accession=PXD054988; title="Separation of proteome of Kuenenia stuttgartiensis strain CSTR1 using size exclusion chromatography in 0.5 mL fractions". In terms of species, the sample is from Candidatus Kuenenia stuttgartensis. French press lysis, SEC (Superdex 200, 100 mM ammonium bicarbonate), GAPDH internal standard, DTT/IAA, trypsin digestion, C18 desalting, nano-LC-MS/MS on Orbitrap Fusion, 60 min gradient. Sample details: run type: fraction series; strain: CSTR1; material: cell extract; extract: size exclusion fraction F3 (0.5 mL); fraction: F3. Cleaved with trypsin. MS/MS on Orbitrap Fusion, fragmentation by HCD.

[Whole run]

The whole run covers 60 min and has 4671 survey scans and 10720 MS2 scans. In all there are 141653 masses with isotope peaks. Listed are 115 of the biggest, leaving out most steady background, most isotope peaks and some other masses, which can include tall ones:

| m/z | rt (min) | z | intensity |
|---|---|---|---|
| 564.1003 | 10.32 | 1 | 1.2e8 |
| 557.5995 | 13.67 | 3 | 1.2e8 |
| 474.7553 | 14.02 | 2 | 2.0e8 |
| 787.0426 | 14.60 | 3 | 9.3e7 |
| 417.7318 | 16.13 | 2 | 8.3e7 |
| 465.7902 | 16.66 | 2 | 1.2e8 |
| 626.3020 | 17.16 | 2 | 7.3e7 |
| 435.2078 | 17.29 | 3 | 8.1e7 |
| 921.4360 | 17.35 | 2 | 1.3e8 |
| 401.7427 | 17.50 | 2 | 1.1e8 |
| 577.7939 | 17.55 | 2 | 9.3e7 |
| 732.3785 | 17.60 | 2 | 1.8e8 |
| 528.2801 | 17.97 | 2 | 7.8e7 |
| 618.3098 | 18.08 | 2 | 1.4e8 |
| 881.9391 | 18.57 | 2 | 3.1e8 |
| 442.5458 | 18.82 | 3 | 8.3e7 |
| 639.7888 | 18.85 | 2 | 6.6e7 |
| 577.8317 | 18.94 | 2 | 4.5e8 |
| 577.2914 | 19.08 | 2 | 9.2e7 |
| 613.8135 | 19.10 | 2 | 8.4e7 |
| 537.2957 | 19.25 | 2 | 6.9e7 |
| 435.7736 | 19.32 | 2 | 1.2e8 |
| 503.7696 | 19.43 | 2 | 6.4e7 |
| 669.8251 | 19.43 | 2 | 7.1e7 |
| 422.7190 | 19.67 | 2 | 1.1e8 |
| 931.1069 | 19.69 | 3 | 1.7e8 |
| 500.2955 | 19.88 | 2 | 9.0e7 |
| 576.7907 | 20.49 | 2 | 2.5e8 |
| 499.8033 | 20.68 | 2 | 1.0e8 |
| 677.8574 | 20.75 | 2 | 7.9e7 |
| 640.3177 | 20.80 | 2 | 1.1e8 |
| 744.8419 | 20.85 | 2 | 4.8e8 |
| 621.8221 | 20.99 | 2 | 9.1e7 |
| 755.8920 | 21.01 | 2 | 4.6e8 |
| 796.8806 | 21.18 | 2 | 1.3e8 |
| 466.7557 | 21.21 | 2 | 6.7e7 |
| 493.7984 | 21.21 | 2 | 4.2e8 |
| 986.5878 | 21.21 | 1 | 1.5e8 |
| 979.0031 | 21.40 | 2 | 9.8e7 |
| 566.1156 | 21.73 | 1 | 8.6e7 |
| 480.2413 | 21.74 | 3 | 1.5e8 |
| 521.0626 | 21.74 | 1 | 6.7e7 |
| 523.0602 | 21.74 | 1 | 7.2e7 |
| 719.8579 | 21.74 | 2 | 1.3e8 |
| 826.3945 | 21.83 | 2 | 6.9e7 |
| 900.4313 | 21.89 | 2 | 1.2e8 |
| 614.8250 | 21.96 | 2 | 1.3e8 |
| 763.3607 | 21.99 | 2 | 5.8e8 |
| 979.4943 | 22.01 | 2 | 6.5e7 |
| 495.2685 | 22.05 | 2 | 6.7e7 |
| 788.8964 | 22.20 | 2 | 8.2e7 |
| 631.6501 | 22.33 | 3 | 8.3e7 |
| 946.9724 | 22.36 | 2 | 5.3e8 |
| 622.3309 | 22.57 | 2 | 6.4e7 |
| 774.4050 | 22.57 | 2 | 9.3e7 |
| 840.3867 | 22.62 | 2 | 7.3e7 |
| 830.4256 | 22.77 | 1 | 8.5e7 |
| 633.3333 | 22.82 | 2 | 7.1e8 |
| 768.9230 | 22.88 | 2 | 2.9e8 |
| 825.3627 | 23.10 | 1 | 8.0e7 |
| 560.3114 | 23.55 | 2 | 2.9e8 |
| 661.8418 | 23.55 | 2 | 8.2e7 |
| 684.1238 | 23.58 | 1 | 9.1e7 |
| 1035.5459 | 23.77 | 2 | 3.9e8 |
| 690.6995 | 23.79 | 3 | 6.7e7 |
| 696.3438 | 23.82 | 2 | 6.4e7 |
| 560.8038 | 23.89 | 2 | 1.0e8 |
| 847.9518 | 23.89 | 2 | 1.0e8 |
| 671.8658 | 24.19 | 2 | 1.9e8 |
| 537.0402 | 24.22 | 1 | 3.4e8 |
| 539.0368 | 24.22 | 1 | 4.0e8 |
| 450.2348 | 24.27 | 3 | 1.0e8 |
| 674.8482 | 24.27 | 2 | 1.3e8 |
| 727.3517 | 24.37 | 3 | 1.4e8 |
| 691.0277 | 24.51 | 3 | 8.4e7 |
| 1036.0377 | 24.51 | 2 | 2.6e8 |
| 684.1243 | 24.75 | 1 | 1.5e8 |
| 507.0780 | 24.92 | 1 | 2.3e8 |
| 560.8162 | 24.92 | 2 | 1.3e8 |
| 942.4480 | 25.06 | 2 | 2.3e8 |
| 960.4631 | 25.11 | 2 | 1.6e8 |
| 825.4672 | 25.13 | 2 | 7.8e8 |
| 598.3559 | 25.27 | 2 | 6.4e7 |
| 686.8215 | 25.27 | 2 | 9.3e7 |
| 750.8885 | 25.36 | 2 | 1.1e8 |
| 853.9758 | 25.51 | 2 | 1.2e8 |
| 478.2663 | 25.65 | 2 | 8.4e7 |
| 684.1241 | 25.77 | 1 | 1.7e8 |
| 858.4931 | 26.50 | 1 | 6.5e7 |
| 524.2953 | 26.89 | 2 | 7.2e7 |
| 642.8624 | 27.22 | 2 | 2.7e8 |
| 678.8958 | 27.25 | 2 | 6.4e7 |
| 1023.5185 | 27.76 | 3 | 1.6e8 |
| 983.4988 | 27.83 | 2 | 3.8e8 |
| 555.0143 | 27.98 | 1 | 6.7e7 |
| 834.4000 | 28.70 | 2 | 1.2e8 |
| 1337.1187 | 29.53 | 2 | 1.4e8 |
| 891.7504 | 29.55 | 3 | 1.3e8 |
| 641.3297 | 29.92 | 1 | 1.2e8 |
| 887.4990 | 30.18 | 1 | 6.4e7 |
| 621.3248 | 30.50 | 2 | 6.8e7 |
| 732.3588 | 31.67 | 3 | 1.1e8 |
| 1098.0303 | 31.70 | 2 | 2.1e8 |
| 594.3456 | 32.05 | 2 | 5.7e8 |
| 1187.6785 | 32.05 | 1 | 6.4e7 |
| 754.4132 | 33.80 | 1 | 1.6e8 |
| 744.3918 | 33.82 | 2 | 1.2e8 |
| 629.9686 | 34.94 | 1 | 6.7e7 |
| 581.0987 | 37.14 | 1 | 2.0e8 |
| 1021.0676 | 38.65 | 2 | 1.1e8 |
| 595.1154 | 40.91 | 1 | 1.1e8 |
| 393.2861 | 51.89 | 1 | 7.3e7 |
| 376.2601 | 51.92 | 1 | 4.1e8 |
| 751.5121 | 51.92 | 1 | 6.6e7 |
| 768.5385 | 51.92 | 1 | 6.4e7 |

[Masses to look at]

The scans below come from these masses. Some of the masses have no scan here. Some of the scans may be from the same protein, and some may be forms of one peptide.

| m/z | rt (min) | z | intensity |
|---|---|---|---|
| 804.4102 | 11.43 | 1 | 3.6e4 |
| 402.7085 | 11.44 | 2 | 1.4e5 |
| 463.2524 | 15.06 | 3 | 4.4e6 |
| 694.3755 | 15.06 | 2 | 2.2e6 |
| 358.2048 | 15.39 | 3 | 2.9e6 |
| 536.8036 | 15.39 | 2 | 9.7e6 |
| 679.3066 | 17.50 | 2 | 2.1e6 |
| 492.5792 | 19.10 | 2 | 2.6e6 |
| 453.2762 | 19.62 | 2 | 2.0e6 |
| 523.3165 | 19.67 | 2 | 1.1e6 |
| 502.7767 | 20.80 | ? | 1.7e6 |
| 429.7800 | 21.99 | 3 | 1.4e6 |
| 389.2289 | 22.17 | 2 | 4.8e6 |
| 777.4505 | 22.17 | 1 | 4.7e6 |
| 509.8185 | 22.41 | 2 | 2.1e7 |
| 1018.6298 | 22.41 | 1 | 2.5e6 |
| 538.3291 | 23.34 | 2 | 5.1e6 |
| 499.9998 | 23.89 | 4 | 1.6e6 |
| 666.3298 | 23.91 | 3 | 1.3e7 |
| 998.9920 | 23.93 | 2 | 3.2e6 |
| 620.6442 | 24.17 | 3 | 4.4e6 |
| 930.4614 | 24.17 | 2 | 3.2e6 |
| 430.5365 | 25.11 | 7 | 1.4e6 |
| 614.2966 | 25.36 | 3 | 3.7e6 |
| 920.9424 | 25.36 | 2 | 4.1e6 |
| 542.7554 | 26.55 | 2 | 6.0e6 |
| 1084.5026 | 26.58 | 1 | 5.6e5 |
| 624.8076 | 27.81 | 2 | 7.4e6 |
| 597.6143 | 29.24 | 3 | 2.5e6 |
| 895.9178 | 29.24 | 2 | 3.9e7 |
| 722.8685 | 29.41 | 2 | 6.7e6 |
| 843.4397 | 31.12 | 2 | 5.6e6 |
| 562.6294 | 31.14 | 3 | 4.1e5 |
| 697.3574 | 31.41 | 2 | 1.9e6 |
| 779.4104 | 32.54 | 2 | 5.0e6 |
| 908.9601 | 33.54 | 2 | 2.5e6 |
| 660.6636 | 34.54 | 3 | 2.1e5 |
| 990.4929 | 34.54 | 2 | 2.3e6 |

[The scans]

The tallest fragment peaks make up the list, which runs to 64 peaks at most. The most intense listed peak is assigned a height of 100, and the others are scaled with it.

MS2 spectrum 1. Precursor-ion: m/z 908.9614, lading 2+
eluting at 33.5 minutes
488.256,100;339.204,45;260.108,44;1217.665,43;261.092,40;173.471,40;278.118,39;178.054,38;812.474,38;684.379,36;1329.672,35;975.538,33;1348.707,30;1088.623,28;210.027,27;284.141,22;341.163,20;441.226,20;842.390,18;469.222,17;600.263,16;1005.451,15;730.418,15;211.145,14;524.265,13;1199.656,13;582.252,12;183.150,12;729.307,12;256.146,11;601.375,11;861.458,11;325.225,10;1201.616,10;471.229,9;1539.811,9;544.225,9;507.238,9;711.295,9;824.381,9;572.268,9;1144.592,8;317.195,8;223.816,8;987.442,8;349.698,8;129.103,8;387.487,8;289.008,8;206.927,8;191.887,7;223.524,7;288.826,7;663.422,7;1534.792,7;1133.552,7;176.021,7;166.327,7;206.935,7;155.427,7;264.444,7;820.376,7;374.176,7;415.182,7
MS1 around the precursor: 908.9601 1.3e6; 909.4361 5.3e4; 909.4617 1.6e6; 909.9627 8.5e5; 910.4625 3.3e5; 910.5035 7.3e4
Annotated peaks: 278.12: y2 +QM | 488.26: y4 +PL | 684.38: y6 +PV | 812.47: y7 +K | 975.54: y8 +Y | 1088.62: y9 +L | 1217.67: y10 +E | 1348.71: y11 +M | 1534.79: y12 +W | 469.22: b5 | 600.26: b6 +M | 729.31: b7 +E | 842.39: b8 +L | 1005.45: b9 +Y | 1133.55: b10 +K | 1329.67: b12 +PV | 1539.81: b14 +PL | 260.11: y2-H2O | 261.09: y2-NH3 | 374.18: y3-NH3 | 471.23: y4-NH3 | 1199.66: y10-H2O | 582.25: b6-H2O | 711.30: b7-H2O | 824.38: b8-H2O | 987.44: b9-H2O | 441.23: a5 | 572.27: a6 | 183.15: internal PL-CO | 211.15: internal PL | 256.15: internal PW-CO | 284.14: internal PW | 325.23: internal KPV | 339.20: internal PLQ | 341.16: internal GPW | 415.18: internal PWM | 544.23: internal PWME | 820.38: internal PWMELY
Call: GAGPWMELYKPVPLQM (confidence 99%)

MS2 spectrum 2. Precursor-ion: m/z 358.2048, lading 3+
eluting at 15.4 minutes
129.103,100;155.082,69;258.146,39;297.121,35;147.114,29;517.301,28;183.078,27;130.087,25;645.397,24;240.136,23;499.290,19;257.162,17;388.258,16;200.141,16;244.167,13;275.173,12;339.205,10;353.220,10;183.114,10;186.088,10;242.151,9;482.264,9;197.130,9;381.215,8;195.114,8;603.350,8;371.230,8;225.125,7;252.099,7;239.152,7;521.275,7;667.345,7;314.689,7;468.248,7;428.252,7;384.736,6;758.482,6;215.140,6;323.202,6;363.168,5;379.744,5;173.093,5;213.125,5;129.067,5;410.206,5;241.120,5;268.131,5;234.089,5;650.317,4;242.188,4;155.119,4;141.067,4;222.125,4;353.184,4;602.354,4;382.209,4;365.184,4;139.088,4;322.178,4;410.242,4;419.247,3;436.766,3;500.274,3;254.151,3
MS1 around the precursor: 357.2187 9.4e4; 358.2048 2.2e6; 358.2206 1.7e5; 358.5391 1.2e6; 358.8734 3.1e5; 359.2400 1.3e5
Annotated peaks: 147.11: y1 +K | 275.17: y2 +Q | 388.26: y3 +L | 517.30: y4 +E | 645.40: y5 +K | 323.20: y5^2 | 758.48: y6 +L | 379.74: y6^2 | 436.77: y7^2 +N | 129.10: y1-H2O | 130.09: y1-NH3 | 257.16: y2-H2O | 258.15: y2-NH3 | 371.23: y3-NH3 | 499.29: y4-H2O | 500.27: y4-NH3 | 314.69: y5-NH3^2 | 428.25: y7-NH3^2 | 183.08: b2-H2O | 297.12: b3-H2O | 410.21: b4-H2O | 667.35: b6-H2O | 173.09: a2 | 186.09: internal AN | 242.15: internal LQ | 242.19: internal LK
Call: EANLKELQK (confidence 99%)

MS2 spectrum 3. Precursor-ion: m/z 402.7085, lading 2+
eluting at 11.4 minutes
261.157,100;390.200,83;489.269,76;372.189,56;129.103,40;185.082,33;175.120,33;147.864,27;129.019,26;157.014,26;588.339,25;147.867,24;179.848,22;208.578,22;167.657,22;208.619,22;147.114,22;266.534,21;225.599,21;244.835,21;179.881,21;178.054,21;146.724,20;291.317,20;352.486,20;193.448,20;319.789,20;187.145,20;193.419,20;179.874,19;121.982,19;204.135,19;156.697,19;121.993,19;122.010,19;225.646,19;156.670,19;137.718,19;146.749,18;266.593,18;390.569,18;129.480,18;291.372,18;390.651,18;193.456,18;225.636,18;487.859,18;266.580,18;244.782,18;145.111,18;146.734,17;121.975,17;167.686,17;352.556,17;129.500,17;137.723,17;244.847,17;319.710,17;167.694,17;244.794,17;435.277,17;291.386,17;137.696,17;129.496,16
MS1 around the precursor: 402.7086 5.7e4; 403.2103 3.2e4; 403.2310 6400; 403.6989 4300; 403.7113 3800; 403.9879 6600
Annotated peaks: 147.11: y1 +K | 204.14: y2 +G | 261.16: y3 +G | 390.20: y4 +E | 489.27: y5 +V | 588.34: y6 +V | 129.10: y1-H2O | 372.19: y4-H2O
Call: ESVVEGGK (confidence 95%)

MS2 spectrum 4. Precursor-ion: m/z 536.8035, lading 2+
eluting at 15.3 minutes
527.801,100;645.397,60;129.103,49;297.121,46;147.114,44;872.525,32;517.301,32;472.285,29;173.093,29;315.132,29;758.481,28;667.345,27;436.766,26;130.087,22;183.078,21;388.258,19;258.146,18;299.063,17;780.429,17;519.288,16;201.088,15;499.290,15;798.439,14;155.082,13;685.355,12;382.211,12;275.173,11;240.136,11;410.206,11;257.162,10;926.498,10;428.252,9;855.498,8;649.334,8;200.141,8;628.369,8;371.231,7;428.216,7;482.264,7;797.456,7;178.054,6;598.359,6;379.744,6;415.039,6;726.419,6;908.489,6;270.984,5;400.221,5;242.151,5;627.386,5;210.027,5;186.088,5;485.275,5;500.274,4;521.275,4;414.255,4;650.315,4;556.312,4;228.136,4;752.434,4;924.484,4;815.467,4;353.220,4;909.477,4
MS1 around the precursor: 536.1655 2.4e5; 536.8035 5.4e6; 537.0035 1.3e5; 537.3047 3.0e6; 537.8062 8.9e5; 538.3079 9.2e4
Same neutral mass as scan 2, at another charge and at about the same time. The peaks in common include that scan's y1, y2, y3, y4, y5, y6, y6^2 and y7^2.
Annotated peaks: 147.11: y1 +K | 275.17: y2 +Q | 388.26: y3 +L | 517.30: y4 +E | 645.40: y5 +K | 758.48: y6 +L | 379.74: y6^2 | 872.53: y7 +N | 436.77: y7^2 | 472.29: y8^2 +A | 201.09: b2 +EA | 315.13: b3 +N | 428.22: b4 +L | 556.31: b5 +K | 685.36: b6 +E | 798.44: b7 +L | 926.50: b8 +Q | 129.10: y1-H2O | 130.09: y1-NH3 | 257.16: y2-H2O | 258.15: y2-NH3 | 371.23: y3-NH3 | 499.29: y4-H2O | 500.27: y4-NH3 | 627.39: y5-H2O | 628.37: y5-NH3 | 855.50: y7-NH3 | 428.25: y7-NH3^2 | 183.08: b2-H2O | 297.12: b3-H2O | 410.21: b4-H2O | 667.35: b6-H2O | 780.43: b7-H2O | 908.49: b8-H2O | 909.48: b8-NH3 | 173.09: a2 | 400.22: a4 | 527.80: parent-H2O^2 | 186.09: internal AN | 200.14: internal NL-CO | 228.14: internal NL | 242.15: internal LQ | 485.28: internal NLKE
Call: EANLKELQK (confidence 99%)

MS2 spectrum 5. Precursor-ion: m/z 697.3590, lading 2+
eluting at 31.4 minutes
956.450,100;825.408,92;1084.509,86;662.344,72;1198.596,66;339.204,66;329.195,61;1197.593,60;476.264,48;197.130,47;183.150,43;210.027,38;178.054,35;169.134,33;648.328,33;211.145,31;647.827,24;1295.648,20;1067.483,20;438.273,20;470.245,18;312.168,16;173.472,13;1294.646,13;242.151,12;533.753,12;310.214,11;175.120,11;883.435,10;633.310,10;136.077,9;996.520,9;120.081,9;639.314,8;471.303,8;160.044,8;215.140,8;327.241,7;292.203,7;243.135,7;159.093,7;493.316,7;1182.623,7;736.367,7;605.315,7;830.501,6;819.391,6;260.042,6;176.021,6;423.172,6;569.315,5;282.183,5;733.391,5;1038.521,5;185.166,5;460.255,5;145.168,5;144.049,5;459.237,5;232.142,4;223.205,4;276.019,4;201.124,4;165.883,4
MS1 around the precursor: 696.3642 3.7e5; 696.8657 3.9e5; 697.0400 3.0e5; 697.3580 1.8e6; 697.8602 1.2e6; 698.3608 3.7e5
Annotated peaks: 175.12: y1 +R | 232.14: y2 +G | 329.20: y3 +P | 476.26: y4 +F | 662.34: y5 +W | 825.41: y6 +Y | 956.45: y7 +M | 1084.51: y8 +Q | 1197.59: y9 +L | 1294.65: y10 +P | 647.83: y10^2 | 197.13: b2 +VP | 310.21: b3 +L | 438.27: b4 +Q | 569.32: b5 +M | 312.17: y3-NH3 | 459.24: y4-NH3 | 1067.48: y8-NH3 | 639.31: y10-NH3^2 | 292.20: b3-H2O | 169.13: a2 | 183.15: internal PL-CO | 211.15: internal PL | 242.15: internal LQ | 339.20: internal PLQ | 423.17: internal QMY | 470.25: internal PLQM | 633.31: internal PLQMY | 819.39: internal PLQMYW | 120.08: imm(F) | 136.08: imm(Y) | 159.09: imm(W) | 648.33: y10^2 13C | 1198.60: y9 13C
Call: VPLQMYWFPGR (confidence 99%)

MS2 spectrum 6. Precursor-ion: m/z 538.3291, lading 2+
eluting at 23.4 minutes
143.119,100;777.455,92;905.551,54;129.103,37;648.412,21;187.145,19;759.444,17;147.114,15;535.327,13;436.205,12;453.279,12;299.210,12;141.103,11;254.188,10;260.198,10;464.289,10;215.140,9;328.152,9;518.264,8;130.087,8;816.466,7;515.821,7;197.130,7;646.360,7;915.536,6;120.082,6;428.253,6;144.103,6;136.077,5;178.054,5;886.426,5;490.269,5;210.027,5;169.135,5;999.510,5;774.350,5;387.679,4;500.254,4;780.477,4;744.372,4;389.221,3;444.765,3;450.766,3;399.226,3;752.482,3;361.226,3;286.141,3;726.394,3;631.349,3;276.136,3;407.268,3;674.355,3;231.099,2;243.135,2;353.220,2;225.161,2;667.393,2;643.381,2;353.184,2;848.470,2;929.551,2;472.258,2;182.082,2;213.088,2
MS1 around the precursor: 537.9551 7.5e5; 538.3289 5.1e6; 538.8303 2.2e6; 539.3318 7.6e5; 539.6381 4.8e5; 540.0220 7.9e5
Annotated peaks: 147.11: y1 +K | 260.20: y2 +I | 407.27: y3 +F | 464.29: y4 +G | 535.33: y5 +A | 648.41: y6 +L | 777.46: y7 +E | 905.55: y8 +K | 453.28: y8^2 | 299.21: b2 +(+57.02)-IK | 428.25: b3 +E | 816.47: b7 | 929.55: b8 +I | 129.10: y1-H2O | 130.09: y1-NH3 | 759.44: y7-H2O | 444.77: y8-NH3^2 | 143.12: a1 | 215.14: internal EL-CO | 243.14: internal EL | 276.14: internal AGF | 389.22: internal LAGF | 120.08: imm(F)
Call: (+57.02)-IKELAGFIK (confidence 85%)

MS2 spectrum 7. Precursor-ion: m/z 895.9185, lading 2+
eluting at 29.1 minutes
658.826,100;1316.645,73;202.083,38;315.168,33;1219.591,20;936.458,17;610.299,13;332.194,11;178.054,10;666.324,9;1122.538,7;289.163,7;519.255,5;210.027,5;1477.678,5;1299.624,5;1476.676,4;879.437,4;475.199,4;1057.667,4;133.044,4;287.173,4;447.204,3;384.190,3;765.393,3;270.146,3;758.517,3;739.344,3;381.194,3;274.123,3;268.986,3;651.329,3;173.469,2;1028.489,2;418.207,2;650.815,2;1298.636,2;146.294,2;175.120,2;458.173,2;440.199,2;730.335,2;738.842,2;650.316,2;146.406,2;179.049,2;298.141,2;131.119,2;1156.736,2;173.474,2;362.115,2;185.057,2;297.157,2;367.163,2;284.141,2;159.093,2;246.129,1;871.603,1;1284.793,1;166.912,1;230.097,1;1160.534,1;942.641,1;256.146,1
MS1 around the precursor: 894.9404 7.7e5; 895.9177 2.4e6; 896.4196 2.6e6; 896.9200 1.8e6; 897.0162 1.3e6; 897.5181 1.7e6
Annotated peaks: 175.12: y1 +R | 289.16: y2 +N | 418.21: y3 +E | 519.26: y4 +T | 666.32: y5 +F | 765.39: y6 +V | 879.44: y7 +N | 936.46: y8 +G | 1122.54: y9 +W | 1219.59: y10 +P | 610.30: y10^2 | 1316.65: y11 +P | 658.83: y11^2 | 1476.68: y12 +C(+57.02) | 738.84: y12^2 | 202.08: b2 +SN | 315.17: b3 +L | 475.20: b4 +C(+57.02) | 1298.64: y11-H2O | 1299.62: y11-NH3 | 650.32: y11-NH3^2 | 730.34: y12-NH3^2 | 185.06: b2-NH3 | 297.16: b3-H2O | 298.14: b3-NH3 | 458.17: b4-NH3 | 287.17: a3 | 447.20: a4 | 246.13: internal LC(+57.02)-CO | 256.15: internal PW-CO | 274.12: internal LC(+57.02) | 284.14: internal PW | 381.19: internal PPW | 651.33: internal PPWGNV | 133.04: imm(C(cam)) | 159.09: imm(W) | 650.82: y11-NH3^2 13C | 739.34: y12^2 13C | 1477.68: y12 13C
Call: SNLC(+57.02)PPWGNVFTENR (confidence 99%)

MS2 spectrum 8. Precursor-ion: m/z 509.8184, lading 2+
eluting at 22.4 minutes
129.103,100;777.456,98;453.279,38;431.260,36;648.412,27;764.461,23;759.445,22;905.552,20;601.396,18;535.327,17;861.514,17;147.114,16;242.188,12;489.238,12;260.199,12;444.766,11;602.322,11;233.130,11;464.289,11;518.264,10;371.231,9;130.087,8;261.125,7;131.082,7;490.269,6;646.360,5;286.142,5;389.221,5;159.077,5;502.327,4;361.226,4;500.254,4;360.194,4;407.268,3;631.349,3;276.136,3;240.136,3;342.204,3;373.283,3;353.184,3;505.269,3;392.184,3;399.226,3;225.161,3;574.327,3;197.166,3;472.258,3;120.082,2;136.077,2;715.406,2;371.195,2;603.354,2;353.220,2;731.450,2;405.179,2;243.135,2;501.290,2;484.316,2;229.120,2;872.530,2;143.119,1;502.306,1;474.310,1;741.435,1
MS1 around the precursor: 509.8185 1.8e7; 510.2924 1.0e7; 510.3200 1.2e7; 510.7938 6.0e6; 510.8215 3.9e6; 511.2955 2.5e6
Against scan 6, this peptide measures about 57.02 Da lighter. Recurring here: scan 6's y2, y3, y4, y5, y6, y7, y8 and y8^2. Shifted by that mass: scan 6's b2 to 242.19, b3 to 371.23, b7 to 759.45, b8 to 872.53.
Annotated peaks: 147.11: y1 +K | 260.20: y2 +I | 407.27: y3 +F | 464.29: y4 +G | 535.33: y5 +A | 648.41: y6 +L | 777.46: y7 +E | 905.55: y8 +K | 453.28: y8^2 | 242.19: b2 +IK | 371.23: b3 +E | 484.32: b4 +L | 759.45: b7 +AGF | 872.53: b8 +I | 129.10: y1-H2O | 130.09: y1-NH3 | 444.77: y8-NH3^2 | 225.16: b2-NH3 | 353.22: b3-H2O | 741.44: b7-H2O | 731.45: a7 | 243.14: internal EL | 276.14: internal AGF | 371.20: internal ELAG | 389.22: internal LAGF | 120.08: imm(F)
Call: IKELAGFIK (confidence 99%)

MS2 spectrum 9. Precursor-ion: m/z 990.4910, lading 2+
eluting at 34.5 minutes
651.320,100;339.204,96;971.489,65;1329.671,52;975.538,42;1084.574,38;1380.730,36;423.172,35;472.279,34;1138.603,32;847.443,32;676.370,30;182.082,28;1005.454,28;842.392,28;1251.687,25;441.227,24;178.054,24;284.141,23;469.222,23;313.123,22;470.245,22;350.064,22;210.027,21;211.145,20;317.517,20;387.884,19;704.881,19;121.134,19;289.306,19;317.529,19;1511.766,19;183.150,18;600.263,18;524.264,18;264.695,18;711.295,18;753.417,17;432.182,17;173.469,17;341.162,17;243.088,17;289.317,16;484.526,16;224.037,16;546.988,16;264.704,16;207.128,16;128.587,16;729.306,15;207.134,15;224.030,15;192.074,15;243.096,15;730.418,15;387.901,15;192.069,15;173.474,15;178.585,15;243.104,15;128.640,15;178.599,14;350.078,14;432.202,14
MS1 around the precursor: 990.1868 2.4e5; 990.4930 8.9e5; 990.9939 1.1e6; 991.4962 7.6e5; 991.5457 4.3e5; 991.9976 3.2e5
Against scan 1, the neutral mass is about 163.06 Da heavier. Recurring here: that scan's b5, b6, b7, b8, b9 and b12. Moved by the same mass: scan 1's y4 to 651.32 (y5 here), y6 to 847.44 (y7 here), y7 to 975.54 (y8 here), y8 to 1138.60 (y9 here), y9 to 1251.69 (y10 here).
Annotated peaks: 182.08: y1 +Y | 313.12: y2 +M | 651.32: y5 +PLQ | 847.44: y7 +PV | 975.54: y8 +K | 1138.60: y9 +Y | 1251.69: y10 +L | 1380.73: y11 +E | 1511.77: y12 +M | 469.22: b5 | 600.26: b6 +M | 729.31: b7 +E | 842.39: b8 +L | 1005.45: b9 +Y | 1329.67: b12 +KPV | 423.17: y3-H2O | 711.30: b7-H2O | 441.23: a5 | 339.20: internal PLQ | 341.16: internal GPW | 470.25: internal PLQM
Call: GAGPWMELYKPVPLQMY (confidence 99%)

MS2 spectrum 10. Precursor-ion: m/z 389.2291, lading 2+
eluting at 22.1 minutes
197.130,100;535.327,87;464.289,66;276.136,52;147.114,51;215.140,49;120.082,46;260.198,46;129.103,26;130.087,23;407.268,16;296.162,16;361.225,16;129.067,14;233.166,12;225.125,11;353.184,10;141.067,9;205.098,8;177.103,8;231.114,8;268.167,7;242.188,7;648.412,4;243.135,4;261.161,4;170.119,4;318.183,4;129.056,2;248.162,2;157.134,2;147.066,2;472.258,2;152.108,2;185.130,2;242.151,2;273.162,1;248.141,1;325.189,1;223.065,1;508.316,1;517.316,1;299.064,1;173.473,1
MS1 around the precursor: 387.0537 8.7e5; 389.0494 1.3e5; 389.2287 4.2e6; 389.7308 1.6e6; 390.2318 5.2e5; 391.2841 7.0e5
Compared with scan 8, the neutral mass is about 241.18 Da lighter. Recurring here: that scan's y1, y2, y3, y4, y5 and y6. Shifted by that mass: scan 8's b4 to 243.14 (b2 here).
Annotated peaks: 147.11: y1 +K | 260.20: y2 +I | 407.27: y3 +F | 464.29: y4 +G | 535.33: y5 +A | 268.17: y5^2 | 648.41: y6 +L | 243.14: b2 +EL | 129.10: y1-H2O | 130.09: y1-NH3 | 242.19: y2-H2O | 225.13: b2-H2O | 296.16: b3-H2O | 353.18: b4-H2O | 215.14: a2 | 129.07: internal AG | 157.13: internal LA-CO | 177.10: internal GF-CO | 185.13: internal LA | 205.10: internal GF | 233.17: internal FI-CO | 242.15: internal LAG | 261.16: internal FI | 276.14: internal AGF | 318.18: internal GFI | 120.08: imm(F)
Call: ELAGFIK (confidence 95%)

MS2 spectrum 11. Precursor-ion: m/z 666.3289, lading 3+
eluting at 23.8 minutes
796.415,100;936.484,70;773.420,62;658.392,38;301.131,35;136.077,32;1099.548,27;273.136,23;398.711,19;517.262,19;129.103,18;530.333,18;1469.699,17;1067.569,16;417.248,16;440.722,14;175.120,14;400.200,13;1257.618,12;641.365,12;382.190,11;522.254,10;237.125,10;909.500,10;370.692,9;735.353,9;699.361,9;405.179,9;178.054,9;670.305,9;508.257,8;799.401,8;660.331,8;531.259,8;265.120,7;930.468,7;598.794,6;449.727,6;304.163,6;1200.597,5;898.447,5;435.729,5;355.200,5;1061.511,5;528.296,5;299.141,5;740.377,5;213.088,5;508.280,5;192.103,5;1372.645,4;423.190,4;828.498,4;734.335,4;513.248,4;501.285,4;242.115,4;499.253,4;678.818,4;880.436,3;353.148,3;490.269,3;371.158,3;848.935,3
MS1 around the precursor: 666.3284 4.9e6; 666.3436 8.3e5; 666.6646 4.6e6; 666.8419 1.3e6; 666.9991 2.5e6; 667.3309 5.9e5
Annotated peaks: 175.12: y1 +R | 304.16: y2 +E | 417.25: y3 +L | 530.33: y4 +L | 658.39: y5 +Q | 773.42: y6 +D | 936.48: y7 +Y | 1099.55: y8 +Y | 1200.60: y9 +T | 1257.62: y10 +G | 1372.65: y11 +D | 1469.70: y12 +P | 735.35: y12^2 | 799.40: y13^2 +K | 848.94: y14^2 +V | 930.47: y15^2 +Y | 301.13: b2 +HY | 400.20: b3 +V | 528.30: b4 +K | 740.38: b6 +PD | 370.69: b6^2 | 898.45: b8 +GT | 449.73: b8^2 | 1061.51: b9 +Y | 531.26: b9^2 | 670.31: b11^2 +YD | 734.34: b12^2 +Q | 641.37: y5-NH3 | 382.19: b3-H2O | 880.44: b8-H2O | 440.72: b8-H2O^2 | 522.25: b9-H2O^2 | 273.14: a2 | 660.33: parent-H2O^3 | 213.09: internal PD | 371.16: internal PDGT | 136.08: imm(Y)
Call: HYVKPDGTYYDQLLER (confidence 99%)
Probably co-isolated: YTGTLPPSGWPR, charge 2, m/z 666.34; its peaks: 265.12: b2 | 423.19: b4 | 699.36: y6 | 796.42: y7 | 909.50: y8 | 1067.57: y10

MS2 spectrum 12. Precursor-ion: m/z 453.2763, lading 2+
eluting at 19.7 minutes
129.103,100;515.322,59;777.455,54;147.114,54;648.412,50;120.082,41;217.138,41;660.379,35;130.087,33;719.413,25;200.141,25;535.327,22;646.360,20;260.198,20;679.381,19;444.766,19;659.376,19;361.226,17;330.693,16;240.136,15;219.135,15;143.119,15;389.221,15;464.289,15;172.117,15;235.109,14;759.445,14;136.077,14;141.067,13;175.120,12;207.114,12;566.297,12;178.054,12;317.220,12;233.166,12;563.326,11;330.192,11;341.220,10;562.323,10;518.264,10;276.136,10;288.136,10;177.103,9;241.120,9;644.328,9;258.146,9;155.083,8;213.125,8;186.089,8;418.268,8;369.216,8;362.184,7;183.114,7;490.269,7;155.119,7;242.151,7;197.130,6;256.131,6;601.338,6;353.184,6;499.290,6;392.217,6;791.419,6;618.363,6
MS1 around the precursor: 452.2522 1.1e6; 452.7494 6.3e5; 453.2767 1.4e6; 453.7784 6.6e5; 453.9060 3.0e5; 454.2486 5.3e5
Compared with scan 8, the neutral mass is about 113.08 Da lighter. Shared peaks include that scan's y1, y2, y4, y5, y6 and y7. Moved by the same mass: that scan's b3 to 258.15 (b2 here), b7 to 646.36 (b6 here), b8 to 759.45 (b7 here).
Annotated peaks: 147.11: y1 +K | 260.20: y2 +I | 464.29: y4 +GF | 535.33: y5 +A | 648.41: y6 +L | 777.46: y7 +E | 258.15: b2 +KE | 499.29: b5 +LAG | 646.36: b6 +F | 759.45: b7 +I | 129.10: y1-H2O | 130.09: y1-NH3 | 240.14: b2-H2O | 241.12: b2-NH3 | 213.13: b4-NH3^2 | 618.36: a6 | 444.77: parent-NH3^2 | 242.15: internal LAG | 276.14: internal AGF | 389.22: internal LAGF | 120.08: imm(F)
Call: KELAGFIK (confidence 99%)

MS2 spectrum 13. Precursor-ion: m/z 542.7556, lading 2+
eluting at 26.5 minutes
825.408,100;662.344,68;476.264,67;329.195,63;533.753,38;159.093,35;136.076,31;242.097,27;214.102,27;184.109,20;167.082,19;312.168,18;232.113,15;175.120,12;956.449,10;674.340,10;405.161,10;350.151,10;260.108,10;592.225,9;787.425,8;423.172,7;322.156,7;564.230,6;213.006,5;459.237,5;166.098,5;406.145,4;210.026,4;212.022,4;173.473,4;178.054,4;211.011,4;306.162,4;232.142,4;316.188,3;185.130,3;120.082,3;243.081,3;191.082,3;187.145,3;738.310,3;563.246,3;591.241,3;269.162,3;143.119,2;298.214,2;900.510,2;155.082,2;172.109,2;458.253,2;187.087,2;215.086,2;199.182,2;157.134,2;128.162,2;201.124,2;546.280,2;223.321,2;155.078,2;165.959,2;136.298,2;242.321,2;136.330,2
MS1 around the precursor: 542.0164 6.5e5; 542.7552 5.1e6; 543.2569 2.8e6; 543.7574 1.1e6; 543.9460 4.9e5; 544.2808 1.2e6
Relative to scan 5, this peptide measures about 309.21 Da lighter. Recurring here: that scan's y1, y2, y3, y4, y5, y6 and y7. Shifted by that mass: scan 5's b5 to 260.11 (b2 here).
Annotated peaks: 175.12: y1 +R | 232.14: y2 +G | 329.20: y3 +P | 476.26: y4 +F | 662.34: y5 +W | 825.41: y6 +Y | 956.45: y7 +M | 260.11: b2 +QM | 423.17: b3 +Y | 312.17: y3-NH3 | 458.25: y4-H2O | 459.24: y4-NH3 | 242.10: b2-H2O | 243.08: b2-NH3 | 405.16: b3-H2O | 406.15: b3-NH3 | 591.24: b4-H2O | 592.23: b4-NH3 | 738.31: b5-H2O | 232.11: a2 | 533.75: parent-H2O^2 | 155.08: internal PG | 322.16: internal YW-CO | 350.15: internal YW | 120.08: imm(F) | 136.08: imm(Y) | 159.09: imm(W)
Call: QMYWFPGR (confidence 99%)

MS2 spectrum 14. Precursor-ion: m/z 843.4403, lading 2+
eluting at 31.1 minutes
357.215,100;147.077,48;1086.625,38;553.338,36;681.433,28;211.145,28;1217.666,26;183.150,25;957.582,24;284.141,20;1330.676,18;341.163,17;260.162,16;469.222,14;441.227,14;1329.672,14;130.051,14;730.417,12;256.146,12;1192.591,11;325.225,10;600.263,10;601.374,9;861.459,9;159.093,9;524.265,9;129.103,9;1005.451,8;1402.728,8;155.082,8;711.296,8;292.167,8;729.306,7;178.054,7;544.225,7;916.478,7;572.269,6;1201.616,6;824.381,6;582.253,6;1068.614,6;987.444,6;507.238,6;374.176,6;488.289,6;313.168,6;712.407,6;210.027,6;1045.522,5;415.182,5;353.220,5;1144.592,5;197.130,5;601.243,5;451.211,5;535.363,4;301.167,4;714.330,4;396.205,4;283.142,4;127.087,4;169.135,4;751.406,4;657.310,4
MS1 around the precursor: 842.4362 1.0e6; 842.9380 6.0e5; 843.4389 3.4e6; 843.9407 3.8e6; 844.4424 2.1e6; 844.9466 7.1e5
Relative to scan 1, this peptide measures about 131.04 Da lighter. Shared peaks include that scan's b5, b6, b7, b9 and b12. Shifted by that mass: scan 1's y2 to 147.08 (y1 here), y4 to 357.22 (y3 here), y6 to 553.34 (y5 here), y7 to 681.43 (y6 here), y9 to 957.58 (y8 here).
Annotated peaks: 147.08: y1 +Q | 260.16: y2 +L | 357.22: y3 +P | 553.34: y5 +PV | 681.43: y6 +K | 957.58: y8 +LY | 1086.63: y9 +E | 1217.67: y10 +M | 283.14: b4 | 469.22: b5 +W | 600.26: b6 +M | 729.31: b7 +E | 1005.45: b9 +LY | 1329.67: b12 +KPV | 130.05: y1-NH3 | 1068.61: y9-H2O | 451.21: b5-H2O | 582.25: b6-H2O | 711.30: b7-H2O | 824.38: b8-H2O | 987.44: b9-H2O | 441.23: a5 | 572.27: a6 | 127.09: internal GP-CO | 155.08: internal GP | 169.14: internal PV-CO | 183.15: internal PL-CO | 197.13: internal PV | 211.15: internal PL | 256.15: internal PW-CO | 284.14: internal PW | 292.17: internal YK | 325.23: internal KPV | 341.16: internal GPW | 374.18: internal MEL | 415.18: internal PWM | 488.29: internal YKPV | 544.23: internal PWME | 657.31: internal PWMEL | 159.09: imm(W) | 1330.68: b12 13C
Call: GAGPWMELYKPVPLQ (confidence 99%)

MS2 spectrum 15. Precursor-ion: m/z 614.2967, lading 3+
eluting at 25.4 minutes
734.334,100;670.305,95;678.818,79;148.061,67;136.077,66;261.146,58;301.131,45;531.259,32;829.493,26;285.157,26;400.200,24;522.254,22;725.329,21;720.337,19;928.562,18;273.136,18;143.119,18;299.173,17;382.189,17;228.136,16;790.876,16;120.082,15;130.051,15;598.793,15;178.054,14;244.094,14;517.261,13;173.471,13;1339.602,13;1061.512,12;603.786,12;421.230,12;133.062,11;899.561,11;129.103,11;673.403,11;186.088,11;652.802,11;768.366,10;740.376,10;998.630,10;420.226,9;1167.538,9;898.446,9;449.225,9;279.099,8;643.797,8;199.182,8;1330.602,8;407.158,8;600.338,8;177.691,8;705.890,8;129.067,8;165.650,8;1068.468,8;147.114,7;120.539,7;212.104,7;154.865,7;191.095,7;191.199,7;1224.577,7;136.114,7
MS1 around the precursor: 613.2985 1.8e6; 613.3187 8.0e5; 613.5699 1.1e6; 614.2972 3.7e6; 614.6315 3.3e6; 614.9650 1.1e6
Compared with scan 11, this peptide measures about 156.10 Da lighter. Recurring here: scan 11's b2, b3, b6, b8, b9, b9^2, b11^2 and b12^2. Moved by the same mass: that scan's y2 to 148.06 (y1 here), y3 to 261.15 (y2 here).
Annotated peaks: 148.06: y1 +E | 261.15: y2 +L | 301.13: b2 +HY | 400.20: b3 +V | 740.38: b6 +KPD | 898.45: b8 +GT | 1061.51: b9 +Y | 531.26: b9^2 | 1224.58: b10 +Y | 1339.60: b11 +D | 670.31: b11^2 | 734.33: b12^2 +Q | 790.88: b13^2 +L | 130.05: y1-H2O | 382.19: b3-H2O | 522.25: b9-H2O^2 | 603.79: b10-H2O^2 | 725.33: b12-H2O^2 | 273.14: a2 | 244.09: internal DQ | 279.10: internal YD | 407.16: internal YDQ | 136.08: imm(Y)
Call: HYVKPDGTYYDQLLE (confidence 99%)

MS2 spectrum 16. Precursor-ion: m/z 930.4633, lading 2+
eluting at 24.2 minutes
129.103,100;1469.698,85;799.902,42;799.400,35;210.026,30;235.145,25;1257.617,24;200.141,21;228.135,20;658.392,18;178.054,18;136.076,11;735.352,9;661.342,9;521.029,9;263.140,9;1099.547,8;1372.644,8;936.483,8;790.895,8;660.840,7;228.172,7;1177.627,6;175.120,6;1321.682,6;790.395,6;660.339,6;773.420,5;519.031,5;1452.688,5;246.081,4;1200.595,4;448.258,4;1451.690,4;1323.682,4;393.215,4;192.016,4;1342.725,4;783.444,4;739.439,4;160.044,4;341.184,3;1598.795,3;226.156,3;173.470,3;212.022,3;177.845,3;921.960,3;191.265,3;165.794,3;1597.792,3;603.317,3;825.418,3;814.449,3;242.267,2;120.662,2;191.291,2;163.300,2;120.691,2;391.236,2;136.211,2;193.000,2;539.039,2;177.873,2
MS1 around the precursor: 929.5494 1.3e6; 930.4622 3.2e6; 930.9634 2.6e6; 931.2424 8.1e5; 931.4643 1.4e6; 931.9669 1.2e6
Compared with scan 11, this peptide measures about 137.05 Da lighter. Recurring here: that scan's y7, y8, y9, y10, y11, y12, y12^2 and y13^2. Moved by the same mass: scan 11's b3 to 263.14 (b2 here), b4 to 391.24 (b3 here), b6 to 603.32 (b5 here).
Annotated peaks: 175.12: y1 +R | 658.39: y5 | 773.42: y6 +D | 936.48: y7 +Y | 1099.55: y8 +Y | 1200.60: y9 +T | 1257.62: y10 +G | 1372.64: y11 +D | 1469.70: y12 +P | 735.35: y12^2 | 1597.79: y13 +K | 799.40: y13^2 | 263.14: b2 +YV | 391.24: b3 +K | 603.32: b5 +PD | 660.34: b6 +G | 1451.69: y12-H2O | 790.40: y13-H2O^2 | 235.15: a2 | 921.96: parent-NH3^2 | 226.16: internal KP | 228.17: internal VK | 341.18: internal KPD | 136.08: imm(Y) | 790.90: y13-H2O^2 13C | 799.90: y13^2 13C | 1452.69: y12-H2O 13C | 1598.80: y13 13C
Call: YVKPDGTYYDQLLER (confidence 99%)

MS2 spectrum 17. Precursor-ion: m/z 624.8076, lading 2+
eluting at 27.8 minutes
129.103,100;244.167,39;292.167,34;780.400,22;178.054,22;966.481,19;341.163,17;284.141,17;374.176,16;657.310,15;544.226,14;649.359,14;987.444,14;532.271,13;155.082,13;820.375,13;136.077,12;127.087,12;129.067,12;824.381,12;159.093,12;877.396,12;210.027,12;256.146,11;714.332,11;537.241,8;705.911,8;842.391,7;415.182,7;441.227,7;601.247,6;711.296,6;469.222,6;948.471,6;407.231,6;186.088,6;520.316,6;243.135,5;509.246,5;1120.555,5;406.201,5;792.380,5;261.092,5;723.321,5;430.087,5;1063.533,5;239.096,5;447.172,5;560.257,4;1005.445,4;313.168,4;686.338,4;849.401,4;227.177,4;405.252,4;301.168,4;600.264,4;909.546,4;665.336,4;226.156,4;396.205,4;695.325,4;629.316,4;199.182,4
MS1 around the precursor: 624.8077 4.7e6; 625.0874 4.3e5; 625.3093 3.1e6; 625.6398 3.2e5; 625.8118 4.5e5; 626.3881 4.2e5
Against scan 14, this peptide measures about 437.27 Da lighter. Shared peaks include scan 14's b5 and b6. Shifted by that mass: that scan's y6 to 244.17 (y2 here), y8 to 520.32 (y4 here), y9 to 649.36 (y5 here), y10 to 780.40 (y6 here).
Annotated peaks: 244.17: y2 +KP | 407.23: y3 +Y | 520.32: y4 +L | 649.36: y5 +E | 780.40: y6 +M | 966.48: y7 +W | 1063.53: y8 +P | 532.27: y8^2 | 1120.56: y9 +G | 129.07: b2 +GA | 186.09: b3 +G | 469.22: b5 +PW | 600.26: b6 +M | 842.39: b8 +EL | 226.16: y2-H2O | 948.47: y7-H2O | 711.30: b7-H2O | 824.38: b8-H2O | 987.44: b9-H2O | 441.23: a5 | 341.16: internal GPW | 374.18: internal MEL | 405.25: internal LYK | 406.20: internal ELY | 415.18: internal PWM | 447.17: internal WME | 537.24: internal MELY | 544.23: internal PWME | 560.26: internal WMEL | 657.31: internal PWMEL | 820.38: internal PWMELY | 136.08: imm(Y) | 159.09: imm(W)
Call: GAGPWMELYKP (confidence 99%)

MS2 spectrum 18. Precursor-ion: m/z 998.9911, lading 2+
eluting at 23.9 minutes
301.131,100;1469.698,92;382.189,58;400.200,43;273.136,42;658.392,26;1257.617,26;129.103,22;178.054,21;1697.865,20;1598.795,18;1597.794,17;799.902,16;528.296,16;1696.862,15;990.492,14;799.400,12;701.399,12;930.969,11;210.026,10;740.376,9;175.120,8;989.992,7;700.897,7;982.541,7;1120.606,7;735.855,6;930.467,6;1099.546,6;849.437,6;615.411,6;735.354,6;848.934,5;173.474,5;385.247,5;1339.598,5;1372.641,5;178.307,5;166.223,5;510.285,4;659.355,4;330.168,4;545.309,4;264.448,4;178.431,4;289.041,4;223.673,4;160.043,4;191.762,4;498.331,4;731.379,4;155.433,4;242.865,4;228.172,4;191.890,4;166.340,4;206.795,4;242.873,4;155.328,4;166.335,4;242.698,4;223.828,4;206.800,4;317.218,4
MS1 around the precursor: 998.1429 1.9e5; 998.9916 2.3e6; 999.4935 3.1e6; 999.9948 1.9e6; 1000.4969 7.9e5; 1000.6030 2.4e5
The same neutral mass as scan 11, in a different charge state and at about the same time. The peaks in common include that scan's y8, y10, y11, y12, y12^2, y13^2, y14^2 and y15^2.
Annotated peaks: 175.12: y1 +R | 658.39: y5 | 1099.55: y8 +YYD | 1257.62: y10 +GT | 1372.64: y11 +D | 1469.70: y12 +P | 735.35: y12^2 | 1597.79: y13 +K | 799.40: y13^2 | 1696.86: y14 +V | 848.93: y14^2 | 930.47: y15^2 +Y | 301.13: b2 +HY | 400.20: b3 +V | 528.30: b4 +K | 740.38: b6 +PD | 1339.60: b11 | 382.19: b3-H2O | 510.29: b4-H2O | 273.14: a2 | 989.99: parent-H2O^2 | 990.49: parent-NH3^2 | 228.17: internal VK | 735.86: y12^2 13C | 799.90: y13^2 13C | 849.44: y14^2 13C | 930.97: y15^2 13C | 1598.80: y13 13C | 1697.87: y14 13C
Call: HYVKPDGTYYDQLLER (confidence 98%)

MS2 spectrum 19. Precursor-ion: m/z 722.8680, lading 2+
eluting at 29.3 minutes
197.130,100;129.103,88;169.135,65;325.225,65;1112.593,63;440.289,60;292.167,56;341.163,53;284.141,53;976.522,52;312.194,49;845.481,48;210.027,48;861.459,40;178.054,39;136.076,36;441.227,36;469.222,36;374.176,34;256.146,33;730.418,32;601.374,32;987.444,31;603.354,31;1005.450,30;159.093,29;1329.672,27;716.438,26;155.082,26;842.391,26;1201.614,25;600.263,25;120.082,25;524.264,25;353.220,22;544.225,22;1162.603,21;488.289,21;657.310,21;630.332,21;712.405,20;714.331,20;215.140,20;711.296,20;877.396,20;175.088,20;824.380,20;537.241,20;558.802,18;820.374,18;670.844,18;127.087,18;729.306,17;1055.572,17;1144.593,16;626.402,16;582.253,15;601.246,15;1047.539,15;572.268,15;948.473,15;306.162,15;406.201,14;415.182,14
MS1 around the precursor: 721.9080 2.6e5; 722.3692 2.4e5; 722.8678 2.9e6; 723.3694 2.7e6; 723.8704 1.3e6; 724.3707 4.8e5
Against scan 17, the neutral mass is about 196.12 Da heavier. The peaks in common include that scan's b5, b6 and b8. Shifted by that mass: scan 17's y2 to 440.29 (y4 here), y3 to 603.35 (y5 here), y4 to 716.44 (y6 here), y5 to 845.48 (y7 here), y6 to 976.52 (y8 here).
Annotated peaks: 215.14: y2 +VP | 312.19: y3 +P | 440.29: y4 +K | 603.35: y5 +Y | 716.44: y6 +L | 845.48: y7 +E | 976.52: y8 +M | 1162.60: y9 +W | 630.33: y10^2 +P | 469.22: b5 | 600.26: b6 +M | 729.31: b7 +E | 842.39: b8 +L | 1005.45: b9 +Y | 1329.67: b12 +KPV | 197.13: y2-H2O | 1144.59: y9-H2O | 582.25: b6-H2O | 711.30: b7-H2O | 824.38: b8-H2O | 987.44: b9-H2O | 441.23: a5 | 572.27: a6 | 325.23: internal KPV | 341.16: internal GPW | 374.18: internal MEL | 406.20: internal ELY | 415.18: internal PWM | 488.29: internal YKPV | 537.24: internal MELY | 544.23: internal PWME | 657.31: internal PWMEL | 820.37: internal PWMELY | 136.08: imm(Y) | 159.09: imm(W)
Call: GAGPWMELYKPVP (confidence 99%)

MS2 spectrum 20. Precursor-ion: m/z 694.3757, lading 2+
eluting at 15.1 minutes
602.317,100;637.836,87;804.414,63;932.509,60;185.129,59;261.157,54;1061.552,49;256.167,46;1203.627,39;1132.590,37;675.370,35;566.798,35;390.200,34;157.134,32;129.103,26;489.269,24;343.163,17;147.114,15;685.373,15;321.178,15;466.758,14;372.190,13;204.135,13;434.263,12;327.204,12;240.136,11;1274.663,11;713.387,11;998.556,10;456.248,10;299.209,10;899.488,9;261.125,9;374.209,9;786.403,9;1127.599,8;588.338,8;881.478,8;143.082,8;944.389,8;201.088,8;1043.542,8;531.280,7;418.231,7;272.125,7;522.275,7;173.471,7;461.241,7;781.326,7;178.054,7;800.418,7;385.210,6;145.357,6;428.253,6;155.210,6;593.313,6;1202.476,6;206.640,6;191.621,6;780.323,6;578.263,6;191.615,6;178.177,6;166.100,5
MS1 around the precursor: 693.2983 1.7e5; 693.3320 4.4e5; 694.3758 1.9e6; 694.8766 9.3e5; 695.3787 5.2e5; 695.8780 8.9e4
Against scan 3, the neutral mass is about 583.33 Da heavier. The peaks in common include that scan's y1, y2, y3, y4, y5 and y6.
Annotated peaks: 147.11: y1 +K | 204.14: y2 +G | 261.16: y3 +G | 390.20: y4 +E | 489.27: y5 +V | 588.34: y6 +V | 675.37: y7 +S | 804.41: y8 +E | 932.51: y9 +K | 466.76: y9^2 | 1061.55: y10 +E | 531.28: y10^2 | 1132.59: y11 +A | 566.80: y11^2 | 1203.63: y12 +A | 602.32: y12^2 | 1274.66: y13 +A | 637.84: y13^2 | 185.13: b2 +IA | 256.17: b3 +A | 327.20: b4 +A | 456.25: b5 +E | 713.39: b7 +KE | 800.42: b8 +S | 899.49: b9 +V | 998.56: b10 +V | 1127.60: b11 +E | 129.10: y1-H2O | 372.19: y4-H2O | 786.40: y8-H2O | 1043.54: y10-H2O | 522.28: y10-H2O^2 | 593.31: y12-H2O^2 | 881.48: b9-H2O | 157.13: a2 | 299.21: a4 | 428.25: a5 | 685.37: parent-H2O^2 | 143.08: internal AA | 201.09: internal AE | 272.13: internal AAE | 343.16: internal AAAE | 385.21: internal VVEG
Call: IAAAEKESVVEGGK (confidence 99%)

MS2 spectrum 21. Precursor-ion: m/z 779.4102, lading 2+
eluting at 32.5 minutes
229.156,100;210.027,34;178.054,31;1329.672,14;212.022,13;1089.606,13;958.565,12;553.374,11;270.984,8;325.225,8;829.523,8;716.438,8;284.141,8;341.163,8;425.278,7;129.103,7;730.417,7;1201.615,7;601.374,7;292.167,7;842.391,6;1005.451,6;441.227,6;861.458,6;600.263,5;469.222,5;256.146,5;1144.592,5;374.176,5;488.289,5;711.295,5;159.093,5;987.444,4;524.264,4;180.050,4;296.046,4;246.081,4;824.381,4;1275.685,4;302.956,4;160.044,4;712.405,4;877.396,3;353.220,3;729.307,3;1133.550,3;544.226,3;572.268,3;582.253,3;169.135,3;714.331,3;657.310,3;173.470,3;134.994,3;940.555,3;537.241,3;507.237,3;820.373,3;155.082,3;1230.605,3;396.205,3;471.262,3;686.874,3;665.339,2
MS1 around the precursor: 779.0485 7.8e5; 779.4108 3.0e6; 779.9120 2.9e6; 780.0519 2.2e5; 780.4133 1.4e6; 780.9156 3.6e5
Relative to scan 19, the neutral mass is about 113.08 Da heavier. Shared peaks include that scan's b5, b6, b7, b8, b9 and b12. Shifted by that mass: scan 19's y3 to 425.28 (y4 here), y4 to 553.37 (y5 here), y5 to 716.44 (y6 here), y6 to 829.52 (y7 here), y7 to 958.57 (y8 here).
Annotated peaks: 229.16: y2 +PL | 425.28: y4 +PV | 553.37: y5 +K | 716.44: y6 +Y | 829.52: y7 +L | 958.57: y8 +E | 1089.61: y9 +M | 1275.69: y10 +W | 686.87: y11^2 +P | 469.22: b5 | 600.26: b6 +M | 729.31: b7 +E | 842.39: b8 +L | 1005.45: b9 +Y | 1133.55: b10 +K | 1230.61: b11 +P | 1329.67: b12 +V | 665.34: b12^2 | 940.56: y8-H2O | 582.25: b6-H2O | 711.30: b7-H2O | 824.38: b8-H2O | 987.44: b9-H2O | 441.23: a5 | 572.27: a6 | 155.08: internal GP | 256.15: internal PW-CO | 284.14: internal PW | 292.17: internal YK | 325.23: internal KPV | 341.16: internal GPW | 374.18: internal MEL | 488.29: internal YKPV | 537.24: internal MELY | 544.23: internal PWME | 657.31: internal PWMEL | 820.37: internal PWMELY | 159.09: imm(W)
Call: GAGPWMELYKPVPL (confidence 99%)

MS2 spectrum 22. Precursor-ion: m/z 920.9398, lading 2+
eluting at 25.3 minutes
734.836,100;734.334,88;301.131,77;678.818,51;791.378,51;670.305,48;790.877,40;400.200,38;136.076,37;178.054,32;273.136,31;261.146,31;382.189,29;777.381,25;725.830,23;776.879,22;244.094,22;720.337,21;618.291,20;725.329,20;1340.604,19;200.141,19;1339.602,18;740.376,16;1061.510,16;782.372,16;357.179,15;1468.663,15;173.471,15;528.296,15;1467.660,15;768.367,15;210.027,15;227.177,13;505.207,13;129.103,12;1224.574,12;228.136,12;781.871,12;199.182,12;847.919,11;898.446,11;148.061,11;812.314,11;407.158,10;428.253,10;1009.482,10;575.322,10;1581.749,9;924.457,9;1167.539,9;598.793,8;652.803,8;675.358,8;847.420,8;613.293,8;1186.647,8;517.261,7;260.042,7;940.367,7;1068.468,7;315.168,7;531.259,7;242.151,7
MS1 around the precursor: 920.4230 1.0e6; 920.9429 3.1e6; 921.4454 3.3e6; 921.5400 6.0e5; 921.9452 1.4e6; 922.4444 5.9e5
Same neutral mass as scan 15, in a different charge state and at about the same time. Shared peaks include that scan's b9^2, b10, b11, b11^2, b12^2, b13^2, y1 and y2.
Annotated peaks: 148.06: y1 +E | 261.15: y2 +L | 301.13: b2 +HY | 400.20: b3 +V | 528.30: b4 +K | 740.38: b6 +PD | 898.45: b8 +GT | 1061.51: b9 +Y | 531.26: b9^2 | 1224.57: b10 +Y | 1339.60: b11 +D | 670.31: b11^2 | 1467.66: b12 +Q | 734.33: b12^2 | 790.88: b13^2 +L | 847.42: b14^2 +L | 382.19: b3-H2O | 725.33: b12-H2O^2 | 781.87: b13-H2O^2 | 273.14: a2 | 199.18: internal LL-CO | 227.18: internal LL | 242.15: internal QL | 244.09: internal DQ | 357.18: internal DQL | 407.16: internal YDQ | 136.08: imm(Y) | 725.83: b12-H2O^2 13C | 734.84: b12^2 13C | 782.37: b13-H2O^2 13C | 791.38: b13^2 13C | 847.92: b14^2 13C | 1340.60: b11 13C | 1468.66: b12 13C
Call: HYVKPDGTYYDQLLE (confidence 99%)

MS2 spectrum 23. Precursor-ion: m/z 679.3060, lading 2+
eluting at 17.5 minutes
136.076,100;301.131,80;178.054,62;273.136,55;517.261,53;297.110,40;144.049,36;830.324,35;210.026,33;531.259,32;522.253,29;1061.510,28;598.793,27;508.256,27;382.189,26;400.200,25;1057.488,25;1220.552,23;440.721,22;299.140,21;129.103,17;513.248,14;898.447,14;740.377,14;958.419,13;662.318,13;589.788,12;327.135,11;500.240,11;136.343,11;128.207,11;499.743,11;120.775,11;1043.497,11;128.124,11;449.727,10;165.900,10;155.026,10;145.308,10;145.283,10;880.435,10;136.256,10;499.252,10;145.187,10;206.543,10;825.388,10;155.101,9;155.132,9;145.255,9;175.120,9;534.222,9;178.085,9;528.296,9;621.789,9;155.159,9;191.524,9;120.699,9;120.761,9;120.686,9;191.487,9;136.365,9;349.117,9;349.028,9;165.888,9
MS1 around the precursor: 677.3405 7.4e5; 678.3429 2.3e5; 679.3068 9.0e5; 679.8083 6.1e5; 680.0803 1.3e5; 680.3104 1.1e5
Relative to scan 22, the neutral mass is about 483.27 Da lighter. The peaks in common include scan 22's b2, b3, b4, b6, b8, b9 and b9^2.
Annotated peaks: 297.11: y2 +YD | 830.32: y7 | 958.42: y8 +K | 1057.49: y9 +V | 1220.55: y10 +Y | 301.13: b2 +HY | 400.20: b3 +V | 528.30: b4 +K | 740.38: b6 +PD | 898.45: b8 +GT | 449.73: b8^2 | 1061.51: b9 +Y | 531.26: b9^2 | 382.19: b3-H2O | 880.44: b8-H2O | 440.72: b8-H2O^2 | 1043.50: b9-H2O | 522.25: b9-H2O^2 | 273.14: a2 | 299.14: internal YY-CO | 327.14: internal YY | 534.22: internal PDGTY | 136.08: imm(Y)
Call: HYVKPDGTYYD (confidence 99%)

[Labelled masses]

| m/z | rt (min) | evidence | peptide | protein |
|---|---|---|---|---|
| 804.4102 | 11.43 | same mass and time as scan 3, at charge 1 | ESVVEGGK | Putative (Monoheme) protein (A0A6G7GLE1) |
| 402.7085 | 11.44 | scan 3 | ESVVEGGK | Putative (Monoheme) protein (A0A6G7GLE1) |
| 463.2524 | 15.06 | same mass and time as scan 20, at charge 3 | IAAAEKESVVEGGK | Putative (Monoheme) protein (A0A6G7GLE1) |
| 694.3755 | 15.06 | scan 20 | IAAAEKESVVEGGK | Putative (Monoheme) protein (A0A6G7GLE1) |
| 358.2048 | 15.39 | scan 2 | EANLKELQK | hao |
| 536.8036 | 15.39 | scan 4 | EANLKELQK | hao |
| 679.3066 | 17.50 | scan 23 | HYVKPDGTYYD | hao |
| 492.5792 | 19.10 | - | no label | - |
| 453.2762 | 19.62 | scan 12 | KELAGFIK | Putative (Monoheme) protein (A0A6G7GLE1) |
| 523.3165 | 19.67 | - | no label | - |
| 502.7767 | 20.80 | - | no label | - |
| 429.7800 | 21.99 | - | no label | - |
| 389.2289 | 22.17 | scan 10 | ELAGFIK | Putative (Monoheme) protein (A0A6G7GLE1) |
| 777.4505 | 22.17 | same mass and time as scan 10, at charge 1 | ELAGFIK | Putative (Monoheme) protein (A0A6G7GLE1) |
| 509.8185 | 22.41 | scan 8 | IKELAGFIK | Putative (Monoheme) protein (A0A6G7GLE1) |
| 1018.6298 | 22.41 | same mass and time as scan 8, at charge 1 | IKELAGFIK | Putative (Monoheme) protein (A0A6G7GLE1) |
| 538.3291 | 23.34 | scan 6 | (+57.02)-IKELAGFIK | Putative (Monoheme) protein (A0A6G7GLE1) |
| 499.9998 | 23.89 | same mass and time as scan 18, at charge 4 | HYVKPDGTYYDQLLER | hao |
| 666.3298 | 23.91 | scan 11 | HYVKPDGTYYDQLLER | hao |
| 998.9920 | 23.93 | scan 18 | HYVKPDGTYYDQLLER | hao |
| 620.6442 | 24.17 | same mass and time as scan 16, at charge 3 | YVKPDGTYYDQLLER | hao |
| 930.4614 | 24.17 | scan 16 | YVKPDGTYYDQLLER | hao |
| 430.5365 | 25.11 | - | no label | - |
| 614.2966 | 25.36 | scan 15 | HYVKPDGTYYDQLLE | hao |
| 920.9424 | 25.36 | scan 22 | HYVKPDGTYYDQLLE | hao |
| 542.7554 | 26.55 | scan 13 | QMYWFPGR | hao |
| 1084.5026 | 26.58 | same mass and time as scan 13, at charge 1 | QMYWFPGR | hao |
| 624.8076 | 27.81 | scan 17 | GAGPWMELYKP | hao |
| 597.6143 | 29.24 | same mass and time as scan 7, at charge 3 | SNLC(+57.02)PPWGNVFTENR | Putative (Monoheme) protein (A0A6G7GLE1) |
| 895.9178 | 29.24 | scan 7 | SNLC(+57.02)PPWGNVFTENR | Putative (Monoheme) protein (A0A6G7GLE1) |
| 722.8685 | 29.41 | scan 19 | GAGPWMELYKPVP | hao |
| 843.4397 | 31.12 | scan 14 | GAGPWMELYKPVPLQ | hao |
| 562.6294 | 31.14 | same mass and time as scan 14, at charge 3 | GAGPWMELYKPVPLQ | hao |
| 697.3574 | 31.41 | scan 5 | VPLQMYWFPGR | hao |
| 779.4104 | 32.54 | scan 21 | GAGPWMELYKPVPL | hao |
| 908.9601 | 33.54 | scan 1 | GAGPWMELYKPVPLQM | hao |
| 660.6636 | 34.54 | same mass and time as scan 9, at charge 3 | GAGPWMELYKPVPLQMY | hao |
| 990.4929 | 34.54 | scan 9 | GAGPWMELYKPVPLQMY | hao |

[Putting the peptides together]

- Scans 1, 2, 4, 5, 9, 11, 13, 14, 15, 16, 17, 18, 19, 21, 22 and 23: 13 peptides of Putative hydroxylamine oxidoreductase hao (hao, Q1Q5N7, Kuenenia stuttgartiensis). These scans cover residues 30-38 and 68-105 of its 584 residues.
- Scans 3, 6, 7, 8, 10, 12 and 20: 6 peptides of Putative (Monoheme) protein (KsCSTR_07930, A0A6G7GLE1, Kuenenia stuttgartiensis). These scans cover residues 106-129 and 139-152 of its 188 residues.